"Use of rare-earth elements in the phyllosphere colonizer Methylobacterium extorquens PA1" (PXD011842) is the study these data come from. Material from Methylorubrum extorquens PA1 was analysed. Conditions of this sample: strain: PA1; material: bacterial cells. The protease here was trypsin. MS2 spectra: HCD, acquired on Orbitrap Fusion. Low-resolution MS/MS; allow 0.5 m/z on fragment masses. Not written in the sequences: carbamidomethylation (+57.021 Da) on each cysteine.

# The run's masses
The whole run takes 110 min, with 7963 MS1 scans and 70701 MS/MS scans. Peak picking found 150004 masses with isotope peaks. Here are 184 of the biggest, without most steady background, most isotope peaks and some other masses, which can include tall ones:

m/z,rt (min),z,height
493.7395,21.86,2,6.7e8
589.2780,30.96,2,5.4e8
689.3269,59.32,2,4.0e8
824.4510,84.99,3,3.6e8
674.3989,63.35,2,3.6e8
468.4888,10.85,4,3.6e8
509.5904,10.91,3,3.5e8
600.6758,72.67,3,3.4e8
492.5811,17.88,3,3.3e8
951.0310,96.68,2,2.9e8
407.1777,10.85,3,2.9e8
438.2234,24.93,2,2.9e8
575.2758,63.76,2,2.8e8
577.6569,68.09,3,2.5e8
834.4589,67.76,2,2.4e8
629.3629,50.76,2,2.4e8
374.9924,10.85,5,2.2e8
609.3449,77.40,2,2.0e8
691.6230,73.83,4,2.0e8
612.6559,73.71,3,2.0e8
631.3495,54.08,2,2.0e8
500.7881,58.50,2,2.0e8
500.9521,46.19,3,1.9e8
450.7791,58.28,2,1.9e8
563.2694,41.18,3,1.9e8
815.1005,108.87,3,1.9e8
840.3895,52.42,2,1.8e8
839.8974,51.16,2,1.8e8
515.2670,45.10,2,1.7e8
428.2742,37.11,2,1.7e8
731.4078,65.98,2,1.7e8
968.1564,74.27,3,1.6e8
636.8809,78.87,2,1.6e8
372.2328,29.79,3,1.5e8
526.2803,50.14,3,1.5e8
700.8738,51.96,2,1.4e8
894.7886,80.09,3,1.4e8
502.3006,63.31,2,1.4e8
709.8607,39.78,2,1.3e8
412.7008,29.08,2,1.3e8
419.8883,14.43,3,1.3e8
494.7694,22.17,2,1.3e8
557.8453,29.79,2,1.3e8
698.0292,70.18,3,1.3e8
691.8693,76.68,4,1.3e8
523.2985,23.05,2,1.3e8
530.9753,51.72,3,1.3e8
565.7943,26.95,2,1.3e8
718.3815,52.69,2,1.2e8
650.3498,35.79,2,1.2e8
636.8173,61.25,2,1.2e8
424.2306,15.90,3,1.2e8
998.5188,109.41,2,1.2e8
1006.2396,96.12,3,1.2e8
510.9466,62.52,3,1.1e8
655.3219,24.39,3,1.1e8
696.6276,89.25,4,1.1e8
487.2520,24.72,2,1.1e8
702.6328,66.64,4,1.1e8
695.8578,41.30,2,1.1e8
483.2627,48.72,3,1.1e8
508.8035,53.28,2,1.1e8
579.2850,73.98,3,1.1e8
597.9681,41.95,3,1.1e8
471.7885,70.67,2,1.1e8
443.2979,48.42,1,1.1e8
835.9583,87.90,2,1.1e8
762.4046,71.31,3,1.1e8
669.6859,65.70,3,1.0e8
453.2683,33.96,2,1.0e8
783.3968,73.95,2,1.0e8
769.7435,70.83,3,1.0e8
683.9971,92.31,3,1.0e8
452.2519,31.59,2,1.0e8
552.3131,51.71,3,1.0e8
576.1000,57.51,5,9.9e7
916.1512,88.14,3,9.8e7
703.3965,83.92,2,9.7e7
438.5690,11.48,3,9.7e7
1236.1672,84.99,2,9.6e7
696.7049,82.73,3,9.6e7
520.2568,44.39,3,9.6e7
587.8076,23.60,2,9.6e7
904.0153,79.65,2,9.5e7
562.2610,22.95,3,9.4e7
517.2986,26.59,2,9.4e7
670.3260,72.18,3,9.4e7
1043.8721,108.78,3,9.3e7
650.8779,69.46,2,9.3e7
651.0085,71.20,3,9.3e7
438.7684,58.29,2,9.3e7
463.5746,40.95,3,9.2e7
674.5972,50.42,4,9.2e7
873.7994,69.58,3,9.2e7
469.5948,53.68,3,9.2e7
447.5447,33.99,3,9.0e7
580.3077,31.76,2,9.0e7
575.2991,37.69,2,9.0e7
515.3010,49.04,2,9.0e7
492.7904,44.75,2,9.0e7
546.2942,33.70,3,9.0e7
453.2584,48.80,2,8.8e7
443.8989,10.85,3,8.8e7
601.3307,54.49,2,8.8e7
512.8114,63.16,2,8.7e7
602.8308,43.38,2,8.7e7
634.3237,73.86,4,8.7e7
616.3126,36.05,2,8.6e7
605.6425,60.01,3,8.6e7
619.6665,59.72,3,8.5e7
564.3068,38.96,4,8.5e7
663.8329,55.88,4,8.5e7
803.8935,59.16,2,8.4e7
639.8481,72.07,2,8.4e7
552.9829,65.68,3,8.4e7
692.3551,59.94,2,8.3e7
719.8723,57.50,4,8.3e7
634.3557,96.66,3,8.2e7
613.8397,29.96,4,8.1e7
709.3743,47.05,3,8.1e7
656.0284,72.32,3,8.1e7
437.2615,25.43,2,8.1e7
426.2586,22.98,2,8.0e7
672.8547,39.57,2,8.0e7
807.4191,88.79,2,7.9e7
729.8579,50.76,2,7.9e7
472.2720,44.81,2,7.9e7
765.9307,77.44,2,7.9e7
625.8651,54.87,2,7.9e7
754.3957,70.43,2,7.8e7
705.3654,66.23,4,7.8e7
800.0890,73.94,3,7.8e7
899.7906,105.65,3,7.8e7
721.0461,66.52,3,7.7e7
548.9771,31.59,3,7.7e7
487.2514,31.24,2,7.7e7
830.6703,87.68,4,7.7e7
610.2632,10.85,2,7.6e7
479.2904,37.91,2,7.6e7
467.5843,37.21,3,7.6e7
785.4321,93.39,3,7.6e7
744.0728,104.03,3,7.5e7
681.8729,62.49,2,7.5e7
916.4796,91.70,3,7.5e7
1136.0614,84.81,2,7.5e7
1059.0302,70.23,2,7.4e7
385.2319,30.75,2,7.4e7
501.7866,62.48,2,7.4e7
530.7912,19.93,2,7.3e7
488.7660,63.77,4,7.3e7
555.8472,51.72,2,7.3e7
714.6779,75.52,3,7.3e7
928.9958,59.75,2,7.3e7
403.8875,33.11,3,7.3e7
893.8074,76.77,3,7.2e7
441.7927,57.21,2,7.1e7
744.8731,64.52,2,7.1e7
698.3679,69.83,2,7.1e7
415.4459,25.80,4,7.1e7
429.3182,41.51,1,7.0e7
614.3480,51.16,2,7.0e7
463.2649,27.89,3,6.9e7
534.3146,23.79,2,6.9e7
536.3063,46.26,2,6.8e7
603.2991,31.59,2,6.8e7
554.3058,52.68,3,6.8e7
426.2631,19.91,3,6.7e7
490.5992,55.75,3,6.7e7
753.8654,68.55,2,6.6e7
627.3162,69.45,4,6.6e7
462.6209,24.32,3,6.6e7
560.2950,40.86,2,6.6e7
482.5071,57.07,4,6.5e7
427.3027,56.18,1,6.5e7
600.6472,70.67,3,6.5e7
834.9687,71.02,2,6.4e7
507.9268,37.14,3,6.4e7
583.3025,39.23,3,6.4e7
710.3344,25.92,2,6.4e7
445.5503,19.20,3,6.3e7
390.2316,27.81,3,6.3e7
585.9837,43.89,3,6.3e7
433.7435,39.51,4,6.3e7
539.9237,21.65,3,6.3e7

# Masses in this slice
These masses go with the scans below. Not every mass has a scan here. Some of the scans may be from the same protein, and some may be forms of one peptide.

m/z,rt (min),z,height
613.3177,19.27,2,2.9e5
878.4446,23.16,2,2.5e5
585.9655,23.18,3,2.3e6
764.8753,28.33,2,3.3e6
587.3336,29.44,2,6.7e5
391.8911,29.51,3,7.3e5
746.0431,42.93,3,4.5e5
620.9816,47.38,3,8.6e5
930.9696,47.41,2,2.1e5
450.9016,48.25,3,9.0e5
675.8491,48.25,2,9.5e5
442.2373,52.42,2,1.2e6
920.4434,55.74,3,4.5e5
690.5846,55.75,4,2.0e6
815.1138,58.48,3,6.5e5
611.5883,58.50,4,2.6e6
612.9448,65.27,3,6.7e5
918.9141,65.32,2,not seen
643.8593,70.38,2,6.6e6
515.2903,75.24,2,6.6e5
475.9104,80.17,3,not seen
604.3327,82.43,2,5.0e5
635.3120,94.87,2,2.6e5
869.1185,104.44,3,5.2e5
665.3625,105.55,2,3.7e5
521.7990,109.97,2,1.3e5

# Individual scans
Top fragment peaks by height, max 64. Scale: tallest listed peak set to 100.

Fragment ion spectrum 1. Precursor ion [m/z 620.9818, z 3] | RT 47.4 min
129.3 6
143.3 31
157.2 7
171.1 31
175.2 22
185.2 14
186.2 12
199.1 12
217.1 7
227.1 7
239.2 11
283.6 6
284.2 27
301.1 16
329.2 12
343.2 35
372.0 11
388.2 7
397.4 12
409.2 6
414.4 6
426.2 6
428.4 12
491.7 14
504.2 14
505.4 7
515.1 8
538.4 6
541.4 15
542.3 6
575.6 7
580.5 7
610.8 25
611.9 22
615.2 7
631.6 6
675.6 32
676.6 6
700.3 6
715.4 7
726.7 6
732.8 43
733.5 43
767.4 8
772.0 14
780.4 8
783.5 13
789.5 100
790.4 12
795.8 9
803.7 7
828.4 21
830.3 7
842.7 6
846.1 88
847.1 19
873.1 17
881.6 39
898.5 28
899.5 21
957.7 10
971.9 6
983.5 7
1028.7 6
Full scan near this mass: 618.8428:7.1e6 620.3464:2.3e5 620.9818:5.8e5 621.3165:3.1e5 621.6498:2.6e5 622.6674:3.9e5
Fragment ions: {"y1": 175.2, "y4": 504.2, "y10(2+)": 575.6, "y11(2+)": 610.8, "y12(2+)": 675.6, "y13(2+)": 732.8, "y14(2+)": 789.5, "y15(2+)": 846.1, "y16(2+)": 881.6, "b2": 171.1, "b3": 284.2, "b4": 397.4, "y14-H2O(2+)": 780.4, "a2": 143.3, "p-H2O(3+)": 615.2}
Best candidate: VAILDEARESTGDTVER (0.99)

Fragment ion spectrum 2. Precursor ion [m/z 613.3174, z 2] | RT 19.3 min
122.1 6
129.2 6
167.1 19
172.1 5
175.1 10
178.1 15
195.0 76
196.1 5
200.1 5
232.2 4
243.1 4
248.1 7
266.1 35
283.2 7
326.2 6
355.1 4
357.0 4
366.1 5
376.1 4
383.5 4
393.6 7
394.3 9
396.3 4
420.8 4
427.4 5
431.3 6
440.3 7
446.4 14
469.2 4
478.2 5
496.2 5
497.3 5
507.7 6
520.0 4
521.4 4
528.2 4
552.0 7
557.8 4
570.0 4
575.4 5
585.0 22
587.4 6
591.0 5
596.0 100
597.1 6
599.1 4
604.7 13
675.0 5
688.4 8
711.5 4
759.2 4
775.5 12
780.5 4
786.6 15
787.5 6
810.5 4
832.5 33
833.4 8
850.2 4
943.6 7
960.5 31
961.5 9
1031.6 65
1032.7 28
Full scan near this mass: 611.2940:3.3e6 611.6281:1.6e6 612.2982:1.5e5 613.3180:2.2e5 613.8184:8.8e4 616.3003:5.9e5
Fragment ions: {"y1": 175.1, "y2": 232.2, "y4": 446.4, "y5": 575.4, "y6": 688.4, "y7": 775.5, "y8": 832.5, "y9": 960.5, "y10": 1031.6, "y11(2+)": 585.0, "b2": 195.0, "b3": 266.1, "b4": 394.3, "b8": 780.5, "y9-NH3": 943.6, "b2-NH3": 178.1, "b3-H2O": 248.1, "a2": 167.1, "y8 iso1": 833.4, "y9 iso1": 961.5, "y10 iso1": 1032.7}
Best candidate: GHAQGSLETIGR (0.99)

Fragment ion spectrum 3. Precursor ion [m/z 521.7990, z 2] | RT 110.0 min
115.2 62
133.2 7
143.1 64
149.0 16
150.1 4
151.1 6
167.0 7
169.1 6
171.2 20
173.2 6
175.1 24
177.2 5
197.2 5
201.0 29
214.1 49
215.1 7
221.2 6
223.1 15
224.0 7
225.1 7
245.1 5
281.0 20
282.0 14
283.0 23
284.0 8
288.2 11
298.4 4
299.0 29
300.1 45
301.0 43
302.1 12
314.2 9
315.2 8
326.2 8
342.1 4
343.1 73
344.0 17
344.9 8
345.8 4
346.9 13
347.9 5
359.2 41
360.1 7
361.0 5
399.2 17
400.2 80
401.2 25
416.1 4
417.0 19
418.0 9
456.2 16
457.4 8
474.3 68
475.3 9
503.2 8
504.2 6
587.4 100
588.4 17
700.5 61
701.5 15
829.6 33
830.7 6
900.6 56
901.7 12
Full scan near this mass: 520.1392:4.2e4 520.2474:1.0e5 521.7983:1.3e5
Fragment ions: {"y1": 175.1, "y2": 288.2, "y3": 359.2, "y4": 474.3, "y5": 587.4, "y6": 700.5, "y7": 829.6, "y8": 900.6, "b1": 143.1, "b2": 214.1, "b3": 343.1, "b4": 456.2, "b3-NH3": 326.2, "a1": 115.2, "y3 iso1": 360.1, "y4 iso1": 475.3, "y5 iso1": 588.4, "y6 iso1": 701.5, "y7 iso1": 830.7, "y8 iso1": 901.7}
Best candidate: (+43.01)-VAELLDALR (0.90)

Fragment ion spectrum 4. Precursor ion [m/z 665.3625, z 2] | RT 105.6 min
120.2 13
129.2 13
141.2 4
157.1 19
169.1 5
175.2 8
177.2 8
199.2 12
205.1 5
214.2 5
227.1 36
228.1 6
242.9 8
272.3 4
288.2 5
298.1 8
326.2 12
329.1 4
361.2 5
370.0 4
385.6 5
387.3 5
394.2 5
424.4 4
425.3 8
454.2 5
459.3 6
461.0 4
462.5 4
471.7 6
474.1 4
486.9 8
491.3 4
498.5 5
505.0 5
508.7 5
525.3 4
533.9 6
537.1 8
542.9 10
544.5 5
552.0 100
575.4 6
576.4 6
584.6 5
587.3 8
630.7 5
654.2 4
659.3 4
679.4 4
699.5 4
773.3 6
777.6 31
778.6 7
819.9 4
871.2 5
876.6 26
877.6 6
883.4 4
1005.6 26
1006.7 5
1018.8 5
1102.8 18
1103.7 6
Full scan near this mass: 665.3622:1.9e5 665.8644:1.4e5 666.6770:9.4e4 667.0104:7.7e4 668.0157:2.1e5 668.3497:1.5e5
Fragment ions: {"y1": 175.2, "y2": 288.2, "y3": 387.3, "y6": 777.6, "y7": 876.6, "y8": 1005.6, "y9": 1102.8, "y9(2+)": 552.0, "y10(2+)": 587.3, "b1": 157.1, "y9-H2O(2+)": 542.9, "a1": 129.2, "a5": 525.3, "imm F": 120.2, "y6 iso1": 778.6, "y7 iso1": 877.6, "y8 iso1": 1006.7, "y9 iso1": 1103.7}
Best candidate: (+43.01)-LAPEVFQDVIR (0.85)

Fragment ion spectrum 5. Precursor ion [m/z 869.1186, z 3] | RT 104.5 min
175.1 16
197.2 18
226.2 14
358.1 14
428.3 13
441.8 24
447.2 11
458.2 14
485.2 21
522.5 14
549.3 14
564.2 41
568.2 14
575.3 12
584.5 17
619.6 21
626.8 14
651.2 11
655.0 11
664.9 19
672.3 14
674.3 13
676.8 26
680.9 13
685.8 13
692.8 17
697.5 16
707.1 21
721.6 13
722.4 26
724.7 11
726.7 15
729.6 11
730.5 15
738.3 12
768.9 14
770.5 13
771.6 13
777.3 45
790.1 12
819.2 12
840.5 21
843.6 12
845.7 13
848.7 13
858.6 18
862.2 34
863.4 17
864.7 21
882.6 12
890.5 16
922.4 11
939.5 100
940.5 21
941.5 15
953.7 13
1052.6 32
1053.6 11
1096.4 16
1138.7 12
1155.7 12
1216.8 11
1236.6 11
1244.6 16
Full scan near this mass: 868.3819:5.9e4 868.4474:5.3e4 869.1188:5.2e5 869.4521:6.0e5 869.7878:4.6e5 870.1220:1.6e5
Fragment ions: {"y1": 175.1, "y5": 564.2, "y7": 722.4, "y8(2+)": 441.8, "y9": 939.5, "y10": 1052.6, "y12": 1236.6, "b5": 485.2, "b8": 840.5, "b11": 1155.7, "b15(2+)": 777.3, "b17(2+)": 862.2, "y9-NH3": 922.4, "b2-H2O": 226.2, "y9 iso1": 940.5, "y10 iso1": 1053.6}
Best candidate: DKLGANQLISDLTLALGCGTGANFR (0.99)

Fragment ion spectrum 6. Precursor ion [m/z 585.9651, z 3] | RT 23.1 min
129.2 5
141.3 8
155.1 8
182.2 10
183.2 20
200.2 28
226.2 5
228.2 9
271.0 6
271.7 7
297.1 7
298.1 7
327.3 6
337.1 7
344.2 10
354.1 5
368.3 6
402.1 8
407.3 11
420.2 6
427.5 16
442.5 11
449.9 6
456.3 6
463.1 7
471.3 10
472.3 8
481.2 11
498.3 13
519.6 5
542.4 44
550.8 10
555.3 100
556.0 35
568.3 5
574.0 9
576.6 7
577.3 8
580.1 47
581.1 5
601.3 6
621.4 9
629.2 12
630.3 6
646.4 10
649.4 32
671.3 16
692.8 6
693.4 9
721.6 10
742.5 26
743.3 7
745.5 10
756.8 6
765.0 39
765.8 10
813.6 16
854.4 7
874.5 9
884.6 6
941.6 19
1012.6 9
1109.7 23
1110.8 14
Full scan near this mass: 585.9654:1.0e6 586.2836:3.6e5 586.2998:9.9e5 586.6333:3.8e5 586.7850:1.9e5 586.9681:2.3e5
Fragment ions: {"y5": 542.4, "y5(2+)": 271.7, "y6": 671.3, "y7": 742.5, "y8": 813.6, "y8(2+)": 407.3, "y9": 884.6, "y10": 941.6, "y10(2+)": 471.3, "y11": 1012.6, "y12": 1109.7, "y12(2+)": 555.3, "y14(2+)": 649.4, "y15(2+)": 692.8, "y16(2+)": 721.6, "y17(2+)": 765.0, "b2": 228.2, "b3-NH3": 298.1, "b7-H2O": 629.2, "b10-H2O": 854.4, "a2": 200.2, "a4": 344.2, "p-H2O(3+)": 580.1, "y7 iso1": 743.3, "y12 iso1": 1110.8}
Best candidate: QVSGSGMPAGAAAEPAKRA (0.99)

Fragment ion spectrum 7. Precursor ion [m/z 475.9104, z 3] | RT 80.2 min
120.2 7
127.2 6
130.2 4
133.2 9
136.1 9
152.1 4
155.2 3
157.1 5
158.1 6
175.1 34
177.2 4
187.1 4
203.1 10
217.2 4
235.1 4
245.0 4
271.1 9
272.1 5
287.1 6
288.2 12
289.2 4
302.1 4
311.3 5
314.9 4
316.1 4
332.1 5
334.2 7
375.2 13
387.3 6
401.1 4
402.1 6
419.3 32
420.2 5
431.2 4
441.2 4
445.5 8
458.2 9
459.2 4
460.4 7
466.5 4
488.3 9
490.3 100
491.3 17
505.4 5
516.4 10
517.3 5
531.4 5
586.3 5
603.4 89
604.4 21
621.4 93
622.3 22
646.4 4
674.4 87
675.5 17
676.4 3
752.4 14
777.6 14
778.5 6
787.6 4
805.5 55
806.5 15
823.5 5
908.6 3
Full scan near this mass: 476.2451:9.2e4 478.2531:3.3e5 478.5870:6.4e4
Fragment ions: {"y1": 175.1, "y2": 288.2, "y3": 419.3, "y4": 490.3, "y5": 621.4, "y6": 752.4, "y7": 823.5, "b3": 375.2, "b4": 488.3, "b5": 603.4, "b6": 674.4, "b7": 805.5, "y1-H2O": 157.1, "y1-NH3": 158.1, "y2-NH3": 271.1, "b2-NH3": 287.1, "b5-NH3": 586.3, "imm F": 120.2, "y3 iso1": 420.2, "y4 iso1": 491.3, "b5 iso1": 604.4, "y5 iso1": 622.3, "b6 iso1": 675.5, "b7 iso1": 806.5}
Best candidate: RFAIDAMMAMIR (0.99)

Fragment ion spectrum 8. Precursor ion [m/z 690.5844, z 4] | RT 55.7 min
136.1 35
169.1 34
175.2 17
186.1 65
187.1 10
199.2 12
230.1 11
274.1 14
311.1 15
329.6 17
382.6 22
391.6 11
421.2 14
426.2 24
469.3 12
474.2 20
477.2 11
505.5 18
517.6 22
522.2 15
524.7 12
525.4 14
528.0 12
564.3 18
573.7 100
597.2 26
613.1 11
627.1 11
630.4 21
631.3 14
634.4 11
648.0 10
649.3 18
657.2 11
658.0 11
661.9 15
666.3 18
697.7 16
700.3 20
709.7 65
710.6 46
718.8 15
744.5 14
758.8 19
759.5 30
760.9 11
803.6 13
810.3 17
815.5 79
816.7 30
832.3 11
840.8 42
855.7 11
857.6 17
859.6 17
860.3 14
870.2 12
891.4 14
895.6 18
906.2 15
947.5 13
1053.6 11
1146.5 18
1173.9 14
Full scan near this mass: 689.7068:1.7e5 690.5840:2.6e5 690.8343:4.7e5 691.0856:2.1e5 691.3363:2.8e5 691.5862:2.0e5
Fragment ions: {"y1": 175.2, "y4": 426.2, "y5": 525.4, "y9": 947.5, "y9(2+)": 474.2, "y11(2+)": 573.7, "y12(2+)": 630.4, "y13(2+)": 666.3, "y14(2+)": 709.7, "y15(2+)": 758.8, "y16(2+)": 840.8, "y23(2+)": 1173.9, "y24(3+)": 815.5, "b2": 186.1, "b2-NH3": 169.1, "imm Y": 136.1}
Best candidate: GQMPGGPVNIEYVSANPTGPMHVGHGR (0.99)

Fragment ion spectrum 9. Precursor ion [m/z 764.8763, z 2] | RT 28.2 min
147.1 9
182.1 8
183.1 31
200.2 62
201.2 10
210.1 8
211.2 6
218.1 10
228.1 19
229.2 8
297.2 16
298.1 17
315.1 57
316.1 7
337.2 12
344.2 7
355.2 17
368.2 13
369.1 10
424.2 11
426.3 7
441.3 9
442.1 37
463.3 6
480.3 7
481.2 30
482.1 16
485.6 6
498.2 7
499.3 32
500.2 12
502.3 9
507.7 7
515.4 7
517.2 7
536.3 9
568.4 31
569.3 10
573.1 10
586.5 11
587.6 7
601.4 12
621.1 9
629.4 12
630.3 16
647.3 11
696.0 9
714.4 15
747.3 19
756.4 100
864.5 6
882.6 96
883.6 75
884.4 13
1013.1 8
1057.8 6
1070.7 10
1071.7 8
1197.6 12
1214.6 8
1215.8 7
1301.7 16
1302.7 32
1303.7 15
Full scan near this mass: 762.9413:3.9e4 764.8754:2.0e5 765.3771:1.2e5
Relative to scan 6, the neutral mass is about 227.14 Da lighter. Shared peaks include scan 6's b2. Shifted by that mass: scan 6's y7 to 515.4 (y5 here), y8 to 586.5 (y6 here), y10 to 714.4 (y8 here), y12 to 882.6 (y10 here).
Fragment ions: {"y1": 147.1, "y2": 218.1, "y5": 515.4, "y6": 586.5, "y8": 714.4, "y10": 882.6, "y12": 1070.7, "y15": 1301.7, "b2": 228.1, "b7": 647.3, "y4-H2O": 426.3, "y6-H2O": 568.4, "y10-H2O": 864.5, "b2-H2O": 210.1, "b4-NH3": 355.2, "b5-H2O": 441.3, "b6-NH3": 499.3, "b7-H2O": 629.4, "b7-NH3": 630.3, "a2": 200.2, "a4": 344.2, "b3-H2O or y3-H2O": 297.2, "b3-NH3 or y3-NH3": 298.1, "y3 or b3": 315.1, "b5-NH3 or y10(2+)": 442.1, "y14-NH3 or b14-NH3": 1197.6, "b6-NH3 iso1": 500.2, "y12 iso1": 1071.7}
Best candidate: QVSGSGMPAGAAAEPAK (0.99)

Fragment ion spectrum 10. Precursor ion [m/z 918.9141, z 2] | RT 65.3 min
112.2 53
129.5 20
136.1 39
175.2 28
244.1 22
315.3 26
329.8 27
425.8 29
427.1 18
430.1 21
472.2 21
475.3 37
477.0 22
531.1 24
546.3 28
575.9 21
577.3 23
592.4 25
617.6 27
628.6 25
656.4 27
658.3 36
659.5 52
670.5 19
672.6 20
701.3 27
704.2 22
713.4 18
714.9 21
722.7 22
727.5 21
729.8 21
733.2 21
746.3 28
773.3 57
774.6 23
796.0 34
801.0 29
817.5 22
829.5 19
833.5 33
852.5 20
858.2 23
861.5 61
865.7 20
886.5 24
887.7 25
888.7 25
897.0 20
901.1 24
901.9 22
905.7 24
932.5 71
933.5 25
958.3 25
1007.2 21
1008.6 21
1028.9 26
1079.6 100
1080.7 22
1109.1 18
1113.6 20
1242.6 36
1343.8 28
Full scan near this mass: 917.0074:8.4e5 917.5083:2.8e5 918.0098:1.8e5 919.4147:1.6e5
Fragment ions: {"y1": 175.2, "y3": 475.3, "y4": 546.3, "y5": 659.5, "y7": 861.5, "y8": 932.5, "y9": 1079.6, "y10": 1242.6, "y11": 1343.8, "y11(2+)": 672.6, "b6-H2O": 577.3, "imm Y": 136.1, "y8 iso1": 933.5, "y9 iso1": 1080.7}
Best candidate: SDGSFTYFASDIAYHR (0.99)

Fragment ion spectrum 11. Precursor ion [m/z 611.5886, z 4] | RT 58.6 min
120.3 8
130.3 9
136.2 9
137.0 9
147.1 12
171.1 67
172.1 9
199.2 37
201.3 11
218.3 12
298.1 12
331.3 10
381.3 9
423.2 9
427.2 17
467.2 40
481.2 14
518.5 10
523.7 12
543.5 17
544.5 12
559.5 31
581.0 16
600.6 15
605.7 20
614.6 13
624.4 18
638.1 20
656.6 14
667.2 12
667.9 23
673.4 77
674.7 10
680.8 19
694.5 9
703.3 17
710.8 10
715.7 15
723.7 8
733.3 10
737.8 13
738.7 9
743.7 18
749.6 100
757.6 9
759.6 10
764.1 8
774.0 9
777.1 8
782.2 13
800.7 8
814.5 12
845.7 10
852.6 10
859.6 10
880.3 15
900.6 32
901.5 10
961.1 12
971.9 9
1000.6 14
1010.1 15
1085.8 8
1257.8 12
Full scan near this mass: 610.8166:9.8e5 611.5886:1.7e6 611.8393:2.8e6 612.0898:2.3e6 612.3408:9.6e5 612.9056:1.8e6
Fragment ions: {"y1": 147.1, "y2": 218.3, "y3": 331.3, "y5": 543.5, "y9": 900.6, "y12(2+)": 600.6, "y20(3+)": 673.4, "b2": 199.2, "b4": 427.2, "b7-H2O": 759.6, "a2": 171.1, "y9 iso1": 901.5}
Best candidate: VVVEPPRDASHGDLATNAALVLAK (0.99)

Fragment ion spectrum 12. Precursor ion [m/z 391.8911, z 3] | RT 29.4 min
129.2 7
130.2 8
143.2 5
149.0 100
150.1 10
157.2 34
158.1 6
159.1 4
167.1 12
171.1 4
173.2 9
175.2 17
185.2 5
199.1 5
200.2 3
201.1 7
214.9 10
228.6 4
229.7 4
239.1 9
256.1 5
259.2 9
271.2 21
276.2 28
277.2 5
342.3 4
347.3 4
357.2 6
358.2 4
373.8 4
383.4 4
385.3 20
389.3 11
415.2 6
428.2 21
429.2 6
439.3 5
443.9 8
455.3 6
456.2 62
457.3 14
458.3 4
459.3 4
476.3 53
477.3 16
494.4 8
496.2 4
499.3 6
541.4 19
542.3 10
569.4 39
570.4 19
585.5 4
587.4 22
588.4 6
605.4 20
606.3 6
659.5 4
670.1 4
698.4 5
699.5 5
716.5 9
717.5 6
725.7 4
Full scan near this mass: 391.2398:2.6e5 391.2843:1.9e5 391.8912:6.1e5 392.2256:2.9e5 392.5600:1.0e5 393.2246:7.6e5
Fragment ions: {"y1": 175.2, "y2": 276.2, "y3": 389.3, "y4": 476.3, "y5": 605.4, "b3": 385.3, "b4": 456.2, "b5": 569.4, "b6": 698.4, "y1-H2O": 157.2, "y2-NH3": 259.2, "b4 iso1": 457.3, "y4 iso1": 477.3, "b5 iso1": 570.4, "y5 iso1": 606.3}
Best candidate: VREALESLTR (0.99)

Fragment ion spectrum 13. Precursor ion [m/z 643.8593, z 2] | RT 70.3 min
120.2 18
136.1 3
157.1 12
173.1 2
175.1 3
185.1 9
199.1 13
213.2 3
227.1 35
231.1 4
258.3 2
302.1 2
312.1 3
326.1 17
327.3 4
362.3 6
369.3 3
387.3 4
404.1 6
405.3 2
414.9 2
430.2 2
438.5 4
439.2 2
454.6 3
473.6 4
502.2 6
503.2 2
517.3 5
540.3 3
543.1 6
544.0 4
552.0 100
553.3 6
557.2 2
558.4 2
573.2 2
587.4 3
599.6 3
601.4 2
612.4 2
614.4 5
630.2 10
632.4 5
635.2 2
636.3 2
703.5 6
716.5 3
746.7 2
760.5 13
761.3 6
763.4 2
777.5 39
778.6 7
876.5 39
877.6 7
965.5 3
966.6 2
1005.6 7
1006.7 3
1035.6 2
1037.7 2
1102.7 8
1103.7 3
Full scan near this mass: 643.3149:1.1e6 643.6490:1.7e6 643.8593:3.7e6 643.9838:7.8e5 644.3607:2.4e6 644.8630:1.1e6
Compared with scan 4, this peptide measures about 43.01 Da lighter. The peaks in common include scan 4's y1, y3, y6, y7, y8, y9, y9(2+) and y10(2+).
Fragment ions: {"y1": 175.1, "y3": 387.3, "y4": 502.2, "y5": 630.2, "y6": 777.5, "y7": 876.5, "y8": 1005.6, "y9": 1102.7, "y9(2+)": 552.0, "y10(2+)": 587.4, "b2": 185.1, "y3-H2O": 369.3, "y5-H2O": 612.4, "y6-NH3": 760.5, "a2 or y1-H2O": 157.1, "imm F": 120.2, "y4 iso1": 503.2, "y6-NH3 iso1": 761.3, "y6 iso1": 778.6, "y7 iso1": 877.6, "y8 iso1": 1006.7, "y9 iso1": 1103.7}
Best candidate: LAPEVFQDVIR (0.99)

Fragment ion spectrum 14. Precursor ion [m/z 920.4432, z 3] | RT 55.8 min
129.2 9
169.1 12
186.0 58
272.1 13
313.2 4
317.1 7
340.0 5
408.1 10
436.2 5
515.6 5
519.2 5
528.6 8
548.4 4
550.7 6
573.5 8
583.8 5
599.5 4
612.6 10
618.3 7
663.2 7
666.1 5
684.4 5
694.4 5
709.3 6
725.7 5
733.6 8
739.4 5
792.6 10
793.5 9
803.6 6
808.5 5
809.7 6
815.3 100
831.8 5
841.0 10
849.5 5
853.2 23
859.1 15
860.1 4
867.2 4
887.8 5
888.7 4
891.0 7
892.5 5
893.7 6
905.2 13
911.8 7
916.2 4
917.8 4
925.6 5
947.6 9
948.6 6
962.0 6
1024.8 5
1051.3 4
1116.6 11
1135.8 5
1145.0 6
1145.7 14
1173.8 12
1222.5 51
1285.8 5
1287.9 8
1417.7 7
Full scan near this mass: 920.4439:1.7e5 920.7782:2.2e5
Same neutral mass as scan 8, at another charge and at about the same time. Recurring here: scan 8's b2, y9, y11(2+), y13(2+), y14(2+), y23(2+) and y24(3+).
Fragment ions: {"y9": 947.6, "y11": 1145.7, "y11(2+)": 573.5, "y13(2+)": 666.1, "y14": 1417.7, "y14(2+)": 709.3, "y17(2+)": 905.2, "y21(2+)": 1116.6, "y23(2+)": 1173.8, "y24(2+)": 1222.5, "y24(3+)": 815.3, "y25(2+)": 1287.9, "y25(3+)": 859.1, "b2": 186.0, "b3": 317.1, "b2-NH3": 169.1, "y25-H2O(3+) or y25-NH3(3+)": 853.2, "y9 iso1": 948.6}
Best candidate: GQMPGGPVNIEYVSANPTGPMHVGHGR (0.90)

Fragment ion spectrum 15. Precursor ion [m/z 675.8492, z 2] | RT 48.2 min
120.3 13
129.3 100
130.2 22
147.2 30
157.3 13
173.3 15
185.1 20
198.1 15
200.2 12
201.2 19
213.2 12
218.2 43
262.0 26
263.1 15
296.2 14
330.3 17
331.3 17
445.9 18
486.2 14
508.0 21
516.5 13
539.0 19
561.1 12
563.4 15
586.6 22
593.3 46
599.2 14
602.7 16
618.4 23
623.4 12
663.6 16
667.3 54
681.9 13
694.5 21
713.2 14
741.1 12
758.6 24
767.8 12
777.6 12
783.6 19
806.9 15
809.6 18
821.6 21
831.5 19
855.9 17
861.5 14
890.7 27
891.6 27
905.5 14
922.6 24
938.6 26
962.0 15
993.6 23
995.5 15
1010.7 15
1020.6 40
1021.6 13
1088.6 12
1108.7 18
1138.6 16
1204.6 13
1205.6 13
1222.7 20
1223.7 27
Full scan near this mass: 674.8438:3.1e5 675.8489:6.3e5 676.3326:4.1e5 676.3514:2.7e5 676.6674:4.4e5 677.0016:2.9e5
Fragment ions: {"y1": 147.2, "y2": 218.2, "y5": 593.3, "y7": 821.6, "y8": 922.6, "y9": 993.6, "y10": 1108.7, "y11": 1222.7, "b7": 758.6, "b8": 905.5, "b9": 1020.6, "b11": 1204.6, "y1-H2O": 129.3, "y2-H2O": 200.2, "y2-NH3": 201.2, "a3": 330.3, "p-H2O(2+)": 667.3, "imm F": 120.3, "b9 iso1": 1021.6}
Best candidate: KNDATLDFDLAK (0.99)

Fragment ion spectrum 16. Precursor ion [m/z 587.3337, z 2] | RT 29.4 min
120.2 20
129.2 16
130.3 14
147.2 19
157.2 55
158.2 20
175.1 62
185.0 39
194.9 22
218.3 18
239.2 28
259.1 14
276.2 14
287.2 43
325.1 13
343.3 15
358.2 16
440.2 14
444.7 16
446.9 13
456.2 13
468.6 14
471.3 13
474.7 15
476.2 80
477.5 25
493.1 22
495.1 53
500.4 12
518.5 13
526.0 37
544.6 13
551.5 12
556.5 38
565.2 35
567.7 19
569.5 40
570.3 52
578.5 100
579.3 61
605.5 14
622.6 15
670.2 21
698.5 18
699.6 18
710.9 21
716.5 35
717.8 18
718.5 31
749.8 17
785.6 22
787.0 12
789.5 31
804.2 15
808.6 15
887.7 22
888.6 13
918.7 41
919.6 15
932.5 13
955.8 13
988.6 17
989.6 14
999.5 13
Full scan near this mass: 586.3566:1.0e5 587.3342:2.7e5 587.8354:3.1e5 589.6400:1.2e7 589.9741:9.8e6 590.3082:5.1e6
The same neutral mass as scan 12, in a different charge state and at about the same time. Recurring here: scan 12's b4, b5, b6, y1, y2, y4 and y5.
Fragment ions: {"y1": 175.1, "y2": 276.2, "y4": 476.2, "y5": 605.5, "y6": 718.5, "y7": 789.5, "y8": 918.7, "b4": 456.2, "b5": 569.5, "b6": 698.5, "b7": 785.6, "b9": 999.5, "y1-H2O": 157.2, "b2-NH3": 239.2, "b5-H2O": 551.5, "p-H2O(2+)": 578.5, "y8 iso1": 919.6}
Best candidate: VREALESLTR (0.99)

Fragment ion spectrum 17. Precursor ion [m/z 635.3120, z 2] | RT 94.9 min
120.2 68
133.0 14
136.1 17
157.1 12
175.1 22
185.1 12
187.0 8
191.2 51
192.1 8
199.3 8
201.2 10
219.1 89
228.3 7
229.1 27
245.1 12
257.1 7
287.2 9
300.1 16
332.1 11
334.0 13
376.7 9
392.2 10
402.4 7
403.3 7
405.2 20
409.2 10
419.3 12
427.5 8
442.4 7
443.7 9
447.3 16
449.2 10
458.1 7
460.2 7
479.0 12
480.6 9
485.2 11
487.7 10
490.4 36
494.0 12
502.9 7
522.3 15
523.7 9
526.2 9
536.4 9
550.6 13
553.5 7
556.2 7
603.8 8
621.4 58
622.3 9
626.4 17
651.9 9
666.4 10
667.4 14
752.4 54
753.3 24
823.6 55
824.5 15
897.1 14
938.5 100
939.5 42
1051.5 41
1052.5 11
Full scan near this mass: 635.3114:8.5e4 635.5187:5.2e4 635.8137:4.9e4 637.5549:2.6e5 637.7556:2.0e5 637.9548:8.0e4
Relative to scan 7, the neutral mass is about 156.10 Da lighter. Shared peaks include scan 7's y1, y3, y4, y5, y6 and y7. Shifted by that mass: scan 7's b3 to 219.1 (b2 here), b4 to 332.1 (b3 here), b5 to 447.3 (b4 here).
Fragment ions: {"y1": 175.1, "y3": 419.3, "y4": 490.4, "y5": 621.4, "y6": 752.4, "y6(2+)": 376.7, "y7": 823.6, "y8": 938.5, "y9": 1051.5, "y9(2+)": 526.2, "b2": 219.1, "b3": 332.1, "b4": 447.3, "y1-H2O": 157.1, "y3-NH3": 402.4, "b2-H2O": 201.2, "a2": 191.2, "p-H2O(2+)": 626.4, "y5 iso1": 622.3, "y6 iso1": 753.3, "y7 iso1": 824.5, "y8 iso1": 939.5, "y9 iso1": 1052.5}
Best candidate: FAIDAMMAMIR (0.99)

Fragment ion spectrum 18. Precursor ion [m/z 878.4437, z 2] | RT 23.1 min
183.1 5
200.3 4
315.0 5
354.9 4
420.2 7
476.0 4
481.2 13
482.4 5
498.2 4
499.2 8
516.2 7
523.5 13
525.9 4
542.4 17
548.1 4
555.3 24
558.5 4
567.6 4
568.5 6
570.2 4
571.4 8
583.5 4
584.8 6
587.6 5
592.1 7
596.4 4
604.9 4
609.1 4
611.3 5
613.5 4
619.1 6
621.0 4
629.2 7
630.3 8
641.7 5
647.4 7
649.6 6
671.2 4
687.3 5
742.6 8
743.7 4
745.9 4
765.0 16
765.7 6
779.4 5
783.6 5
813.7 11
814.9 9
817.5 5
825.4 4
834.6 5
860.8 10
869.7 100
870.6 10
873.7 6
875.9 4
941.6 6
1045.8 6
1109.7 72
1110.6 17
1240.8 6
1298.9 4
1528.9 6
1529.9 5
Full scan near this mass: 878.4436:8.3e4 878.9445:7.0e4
The same neutral mass as scan 6, at another charge and at about the same time. Recurring here: that scan's y5, y7, y8, y10, y12, y12(2+), y14(2+) and y17(2+).
Fragment ions: {"y5": 542.4, "y7": 742.6, "y8": 813.7, "y10": 941.6, "y12": 1109.7, "y12(2+)": 555.3, "y13": 1240.8, "y13(2+)": 621.0, "y14(2+)": 649.6, "y17": 1528.9, "y17(2+)": 765.0, "b6": 516.2, "b7": 647.4, "b6-NH3": 499.2, "b7-H2O": 629.2, "b7-NH3": 630.3, "a2": 200.3, "p-H2O(2+)": 869.7, "y7 iso1": 743.7, "y12 iso1": 1110.6, "y17 iso1": 1529.9}
Best candidate: QVSGSGMPAGAAAEPAKRA (0.99)

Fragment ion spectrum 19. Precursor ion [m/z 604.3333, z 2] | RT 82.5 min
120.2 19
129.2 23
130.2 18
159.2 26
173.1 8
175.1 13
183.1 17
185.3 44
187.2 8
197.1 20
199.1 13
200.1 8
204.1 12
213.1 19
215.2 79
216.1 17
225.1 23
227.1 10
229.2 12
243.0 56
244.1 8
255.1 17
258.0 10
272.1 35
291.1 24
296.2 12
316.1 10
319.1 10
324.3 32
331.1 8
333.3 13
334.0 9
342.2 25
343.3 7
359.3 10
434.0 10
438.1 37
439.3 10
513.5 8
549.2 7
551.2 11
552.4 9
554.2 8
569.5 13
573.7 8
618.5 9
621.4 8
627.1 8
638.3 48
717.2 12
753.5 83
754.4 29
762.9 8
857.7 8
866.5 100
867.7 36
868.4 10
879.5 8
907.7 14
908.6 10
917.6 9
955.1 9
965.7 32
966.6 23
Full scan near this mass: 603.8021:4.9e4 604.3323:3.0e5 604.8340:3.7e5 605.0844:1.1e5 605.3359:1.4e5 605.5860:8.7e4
Fragment ions: {"y2": 204.1, "y3": 291.1, "y4": 438.1, "y5": 551.2, "y6": 638.3, "y7": 753.5, "y8": 866.5, "y8(2+)": 434.0, "y9": 965.7, "b2": 243.0, "b3": 342.2, "b8": 917.6, "y1-H2O": 129.2, "y2-NH3": 187.2, "y6-NH3": 621.4, "b2-H2O": 225.1, "b3-H2O": 324.3, "a2": 215.2, "imm F": 120.2, "y4 iso1": 439.3, "y7 iso1": 754.4, "y8 iso1": 867.7, "y9 iso1": 966.6}
Best candidate: ELVLDSIFSGK (0.99)

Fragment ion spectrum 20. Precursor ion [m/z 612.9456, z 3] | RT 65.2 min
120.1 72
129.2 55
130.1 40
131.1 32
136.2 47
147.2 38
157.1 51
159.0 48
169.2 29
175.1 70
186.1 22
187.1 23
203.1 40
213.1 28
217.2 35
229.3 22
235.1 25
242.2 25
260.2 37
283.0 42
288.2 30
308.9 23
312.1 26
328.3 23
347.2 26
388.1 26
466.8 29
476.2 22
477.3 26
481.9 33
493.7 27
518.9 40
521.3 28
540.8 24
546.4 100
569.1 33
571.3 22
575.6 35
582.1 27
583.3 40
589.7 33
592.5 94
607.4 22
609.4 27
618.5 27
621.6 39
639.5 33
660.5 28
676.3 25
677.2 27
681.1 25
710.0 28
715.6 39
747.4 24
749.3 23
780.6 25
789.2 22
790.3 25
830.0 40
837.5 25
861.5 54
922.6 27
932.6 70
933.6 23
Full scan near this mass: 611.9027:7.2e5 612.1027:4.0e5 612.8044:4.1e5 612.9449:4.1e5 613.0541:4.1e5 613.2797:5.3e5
The same neutral mass as scan 10, in a different charge state and at about the same time. Shared peaks include that scan's y4, y7 and y8.
Fragment ions: {"y4": 546.4, "y7": 861.5, "y8": 932.6, "y8(2+)": 466.8, "b2": 203.1, "b3": 260.2, "b4": 347.2, "b11(2+)": 589.7, "y13-H2O(2+)": 780.6, "b3-H2O": 242.2, "b5-H2O": 476.2, "y1 or a2": 175.1, "imm F": 120.1, "imm Y": 136.2, "y8 iso1": 933.6}
Best candidate: SDGSFTYFASDIAYHR (0.99)

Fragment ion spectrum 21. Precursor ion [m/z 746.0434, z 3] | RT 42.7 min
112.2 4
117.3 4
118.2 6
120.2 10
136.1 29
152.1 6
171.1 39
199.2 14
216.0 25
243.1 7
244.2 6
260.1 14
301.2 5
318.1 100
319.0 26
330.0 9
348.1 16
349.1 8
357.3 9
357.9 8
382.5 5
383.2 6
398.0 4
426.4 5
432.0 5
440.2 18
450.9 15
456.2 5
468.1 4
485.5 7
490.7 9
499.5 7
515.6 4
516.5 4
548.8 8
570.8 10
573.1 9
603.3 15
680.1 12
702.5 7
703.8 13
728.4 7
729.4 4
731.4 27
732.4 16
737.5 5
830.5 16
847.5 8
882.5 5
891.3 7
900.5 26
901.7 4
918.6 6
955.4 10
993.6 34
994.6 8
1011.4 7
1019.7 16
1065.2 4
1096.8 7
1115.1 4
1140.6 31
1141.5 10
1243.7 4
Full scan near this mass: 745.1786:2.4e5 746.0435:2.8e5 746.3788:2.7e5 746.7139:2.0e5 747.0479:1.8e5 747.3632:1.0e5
Fragment ions: {"y3": 383.2, "y4": 440.2, "y5": 603.3, "y6": 731.4, "y7": 830.5, "y8": 993.6, "y9": 1140.6, "y9(2+)": 570.8, "y14(2+)": 847.5, "y15(2+)": 891.3, "y16(2+)": 955.4, "y17(2+)": 1019.7, "y17(3+)": 680.1, "b2": 199.2, "b4": 456.2, "b8": 900.5, "b8(2+)": 450.9, "b9(2+)": 499.5, "b10": 1096.8, "b10(2+)": 548.8, "b11": 1243.7, "b12(2+)": 703.8, "b16-H2O(2+)": 918.6, "a2": 171.1, "b9-H2O(2+) or b9-NH3(2+)": 490.7, "imm F": 120.2, "imm Y": 136.1, "y6 iso1": 732.4, "y8 iso1": 994.6, "y9 iso1": 1141.5}
Best candidate: VVEQSKDNPVFYVQYGHAR (0.99)

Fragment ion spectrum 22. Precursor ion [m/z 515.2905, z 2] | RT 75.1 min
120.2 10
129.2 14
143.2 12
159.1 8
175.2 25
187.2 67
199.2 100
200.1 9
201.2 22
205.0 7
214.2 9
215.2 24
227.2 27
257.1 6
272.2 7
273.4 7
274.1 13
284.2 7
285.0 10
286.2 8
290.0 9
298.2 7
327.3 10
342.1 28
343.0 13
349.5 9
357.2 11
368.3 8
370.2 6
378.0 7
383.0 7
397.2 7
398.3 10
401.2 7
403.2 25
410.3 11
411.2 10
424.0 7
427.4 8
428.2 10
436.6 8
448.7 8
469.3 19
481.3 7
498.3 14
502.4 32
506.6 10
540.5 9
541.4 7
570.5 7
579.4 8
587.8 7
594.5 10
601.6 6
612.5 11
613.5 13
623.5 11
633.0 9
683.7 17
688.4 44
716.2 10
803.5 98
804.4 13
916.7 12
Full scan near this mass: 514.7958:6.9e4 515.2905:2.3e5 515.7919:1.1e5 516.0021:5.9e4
Fragment ions: {"y1": 175.2, "y3": 403.2, "y4": 502.4, "y5": 688.4, "y6": 803.5, "y7": 916.7, "b2": 227.2, "y2-H2O": 272.2, "a2": 199.2, "imm W": 159.1, "y6 iso1": 804.4}
Best candidate: LLDWVIDR (0.99)

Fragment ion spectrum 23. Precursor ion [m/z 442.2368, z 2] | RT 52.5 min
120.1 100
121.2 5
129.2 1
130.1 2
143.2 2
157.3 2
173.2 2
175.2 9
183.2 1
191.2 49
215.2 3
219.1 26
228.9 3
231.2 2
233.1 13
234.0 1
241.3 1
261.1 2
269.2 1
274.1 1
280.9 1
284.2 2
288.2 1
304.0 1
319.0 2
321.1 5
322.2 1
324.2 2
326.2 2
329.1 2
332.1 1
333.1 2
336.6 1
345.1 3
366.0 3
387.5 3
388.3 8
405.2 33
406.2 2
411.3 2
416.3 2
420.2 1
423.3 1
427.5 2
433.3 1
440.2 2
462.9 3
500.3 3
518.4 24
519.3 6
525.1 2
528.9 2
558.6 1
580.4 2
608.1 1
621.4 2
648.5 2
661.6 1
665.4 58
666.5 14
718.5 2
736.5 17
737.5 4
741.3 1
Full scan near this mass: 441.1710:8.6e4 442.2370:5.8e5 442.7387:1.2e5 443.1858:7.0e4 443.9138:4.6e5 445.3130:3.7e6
Fragment ions: {"y1": 175.2, "y3": 405.2, "y4": 518.4, "y5": 665.4, "y6": 736.5, "b2": 219.1, "y1-H2O": 157.3, "y3-NH3": 388.3, "y4-H2O": 500.3, "y5-NH3": 648.5, "a2": 191.2, "y3 iso1": 406.2, "y4 iso1": 519.3, "y5 iso1": 666.5, "y6 iso1": 737.5}
Best candidate: FAFITER (0.99)

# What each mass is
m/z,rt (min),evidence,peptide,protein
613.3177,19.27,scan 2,GHAQGSLETIGR,parE
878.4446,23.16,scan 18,QVSGSGMPAGAAAEPAKRA,Cytochrome b (A0A1S1P505)
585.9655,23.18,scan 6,QVSGSGMPAGAAAEPAKRA,Cytochrome b (A0A1S1P505)
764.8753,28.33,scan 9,QVSGSGMPAGAAAEPAK,Cytochrome b (A0A1S1P505)
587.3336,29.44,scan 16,VREALESLTR,argS
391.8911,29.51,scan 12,VREALESLTR,argS
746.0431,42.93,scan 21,VVEQSKDNPVFYVQYGHAR,argS
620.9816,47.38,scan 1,VAILDEARESTGDTVER,parE
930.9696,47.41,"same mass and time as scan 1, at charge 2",VAILDEARESTGDTVER,parE
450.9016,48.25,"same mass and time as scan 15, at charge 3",KNDATLDFDLAK,argS
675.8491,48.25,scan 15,KNDATLDFDLAK,argS
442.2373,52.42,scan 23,FAFITER,parE
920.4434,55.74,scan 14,GQMPGGPVNIEYVSANPTGPMHVGHGR,argS
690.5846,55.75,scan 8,GQMPGGPVNIEYVSANPTGPMHVGHGR,argS
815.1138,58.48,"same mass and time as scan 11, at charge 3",VVVEPPRDASHGDLATNAALVLAK,argS
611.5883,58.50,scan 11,VVVEPPRDASHGDLATNAALVLAK,argS
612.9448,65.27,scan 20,SDGSFTYFASDIAYHR,argS
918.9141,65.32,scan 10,SDGSFTYFASDIAYHR,argS
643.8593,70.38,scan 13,LAPEVFQDVIR,argS
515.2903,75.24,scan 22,LLDWVIDR,parE
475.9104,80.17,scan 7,RFAIDAMMAMIR,argS
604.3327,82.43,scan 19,ELVLDSIFSGK,parE
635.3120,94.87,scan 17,FAIDAMMAMIR,argS
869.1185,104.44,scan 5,DKLGANQLISDLTLALGCGTGANFR,parE
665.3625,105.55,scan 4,(+43.01)-LAPEVFQDVIR,argS
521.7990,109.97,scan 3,(+43.01)-VAELLDALR,argS

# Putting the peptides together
- Scans 1, 2, 5, 19, 22 and 23: 6 peptides of DNA topoisomerase 4 subunit B (parE, A0AAX3WA19, Methylorubrum extorquens). These scans cover residues 187-198, 281-291, 419-426, 506-530, 642-658 and 668-674 of its 685 residues.
- Scans 3, 4, 7, 8, 10, 11, 12, 13, 14, 15, 16, 17, 20 and 21: 10 peptides of Arginine--tRNA ligase (argS, A9W7L3, Methylorubrum extorquens). These scans cover residues 11-20, 33-56, 94-104, 116-142, 234-245, 272-280, 325-340 and 428-458 of its 585 residues.
- Scans 6, 9 and 18: 2 peptides of Cytochrome b (BK022_01660, A0A1S1P505, Methylorubrum extorquens). These scans cover residues 412-430 of its 430 residues.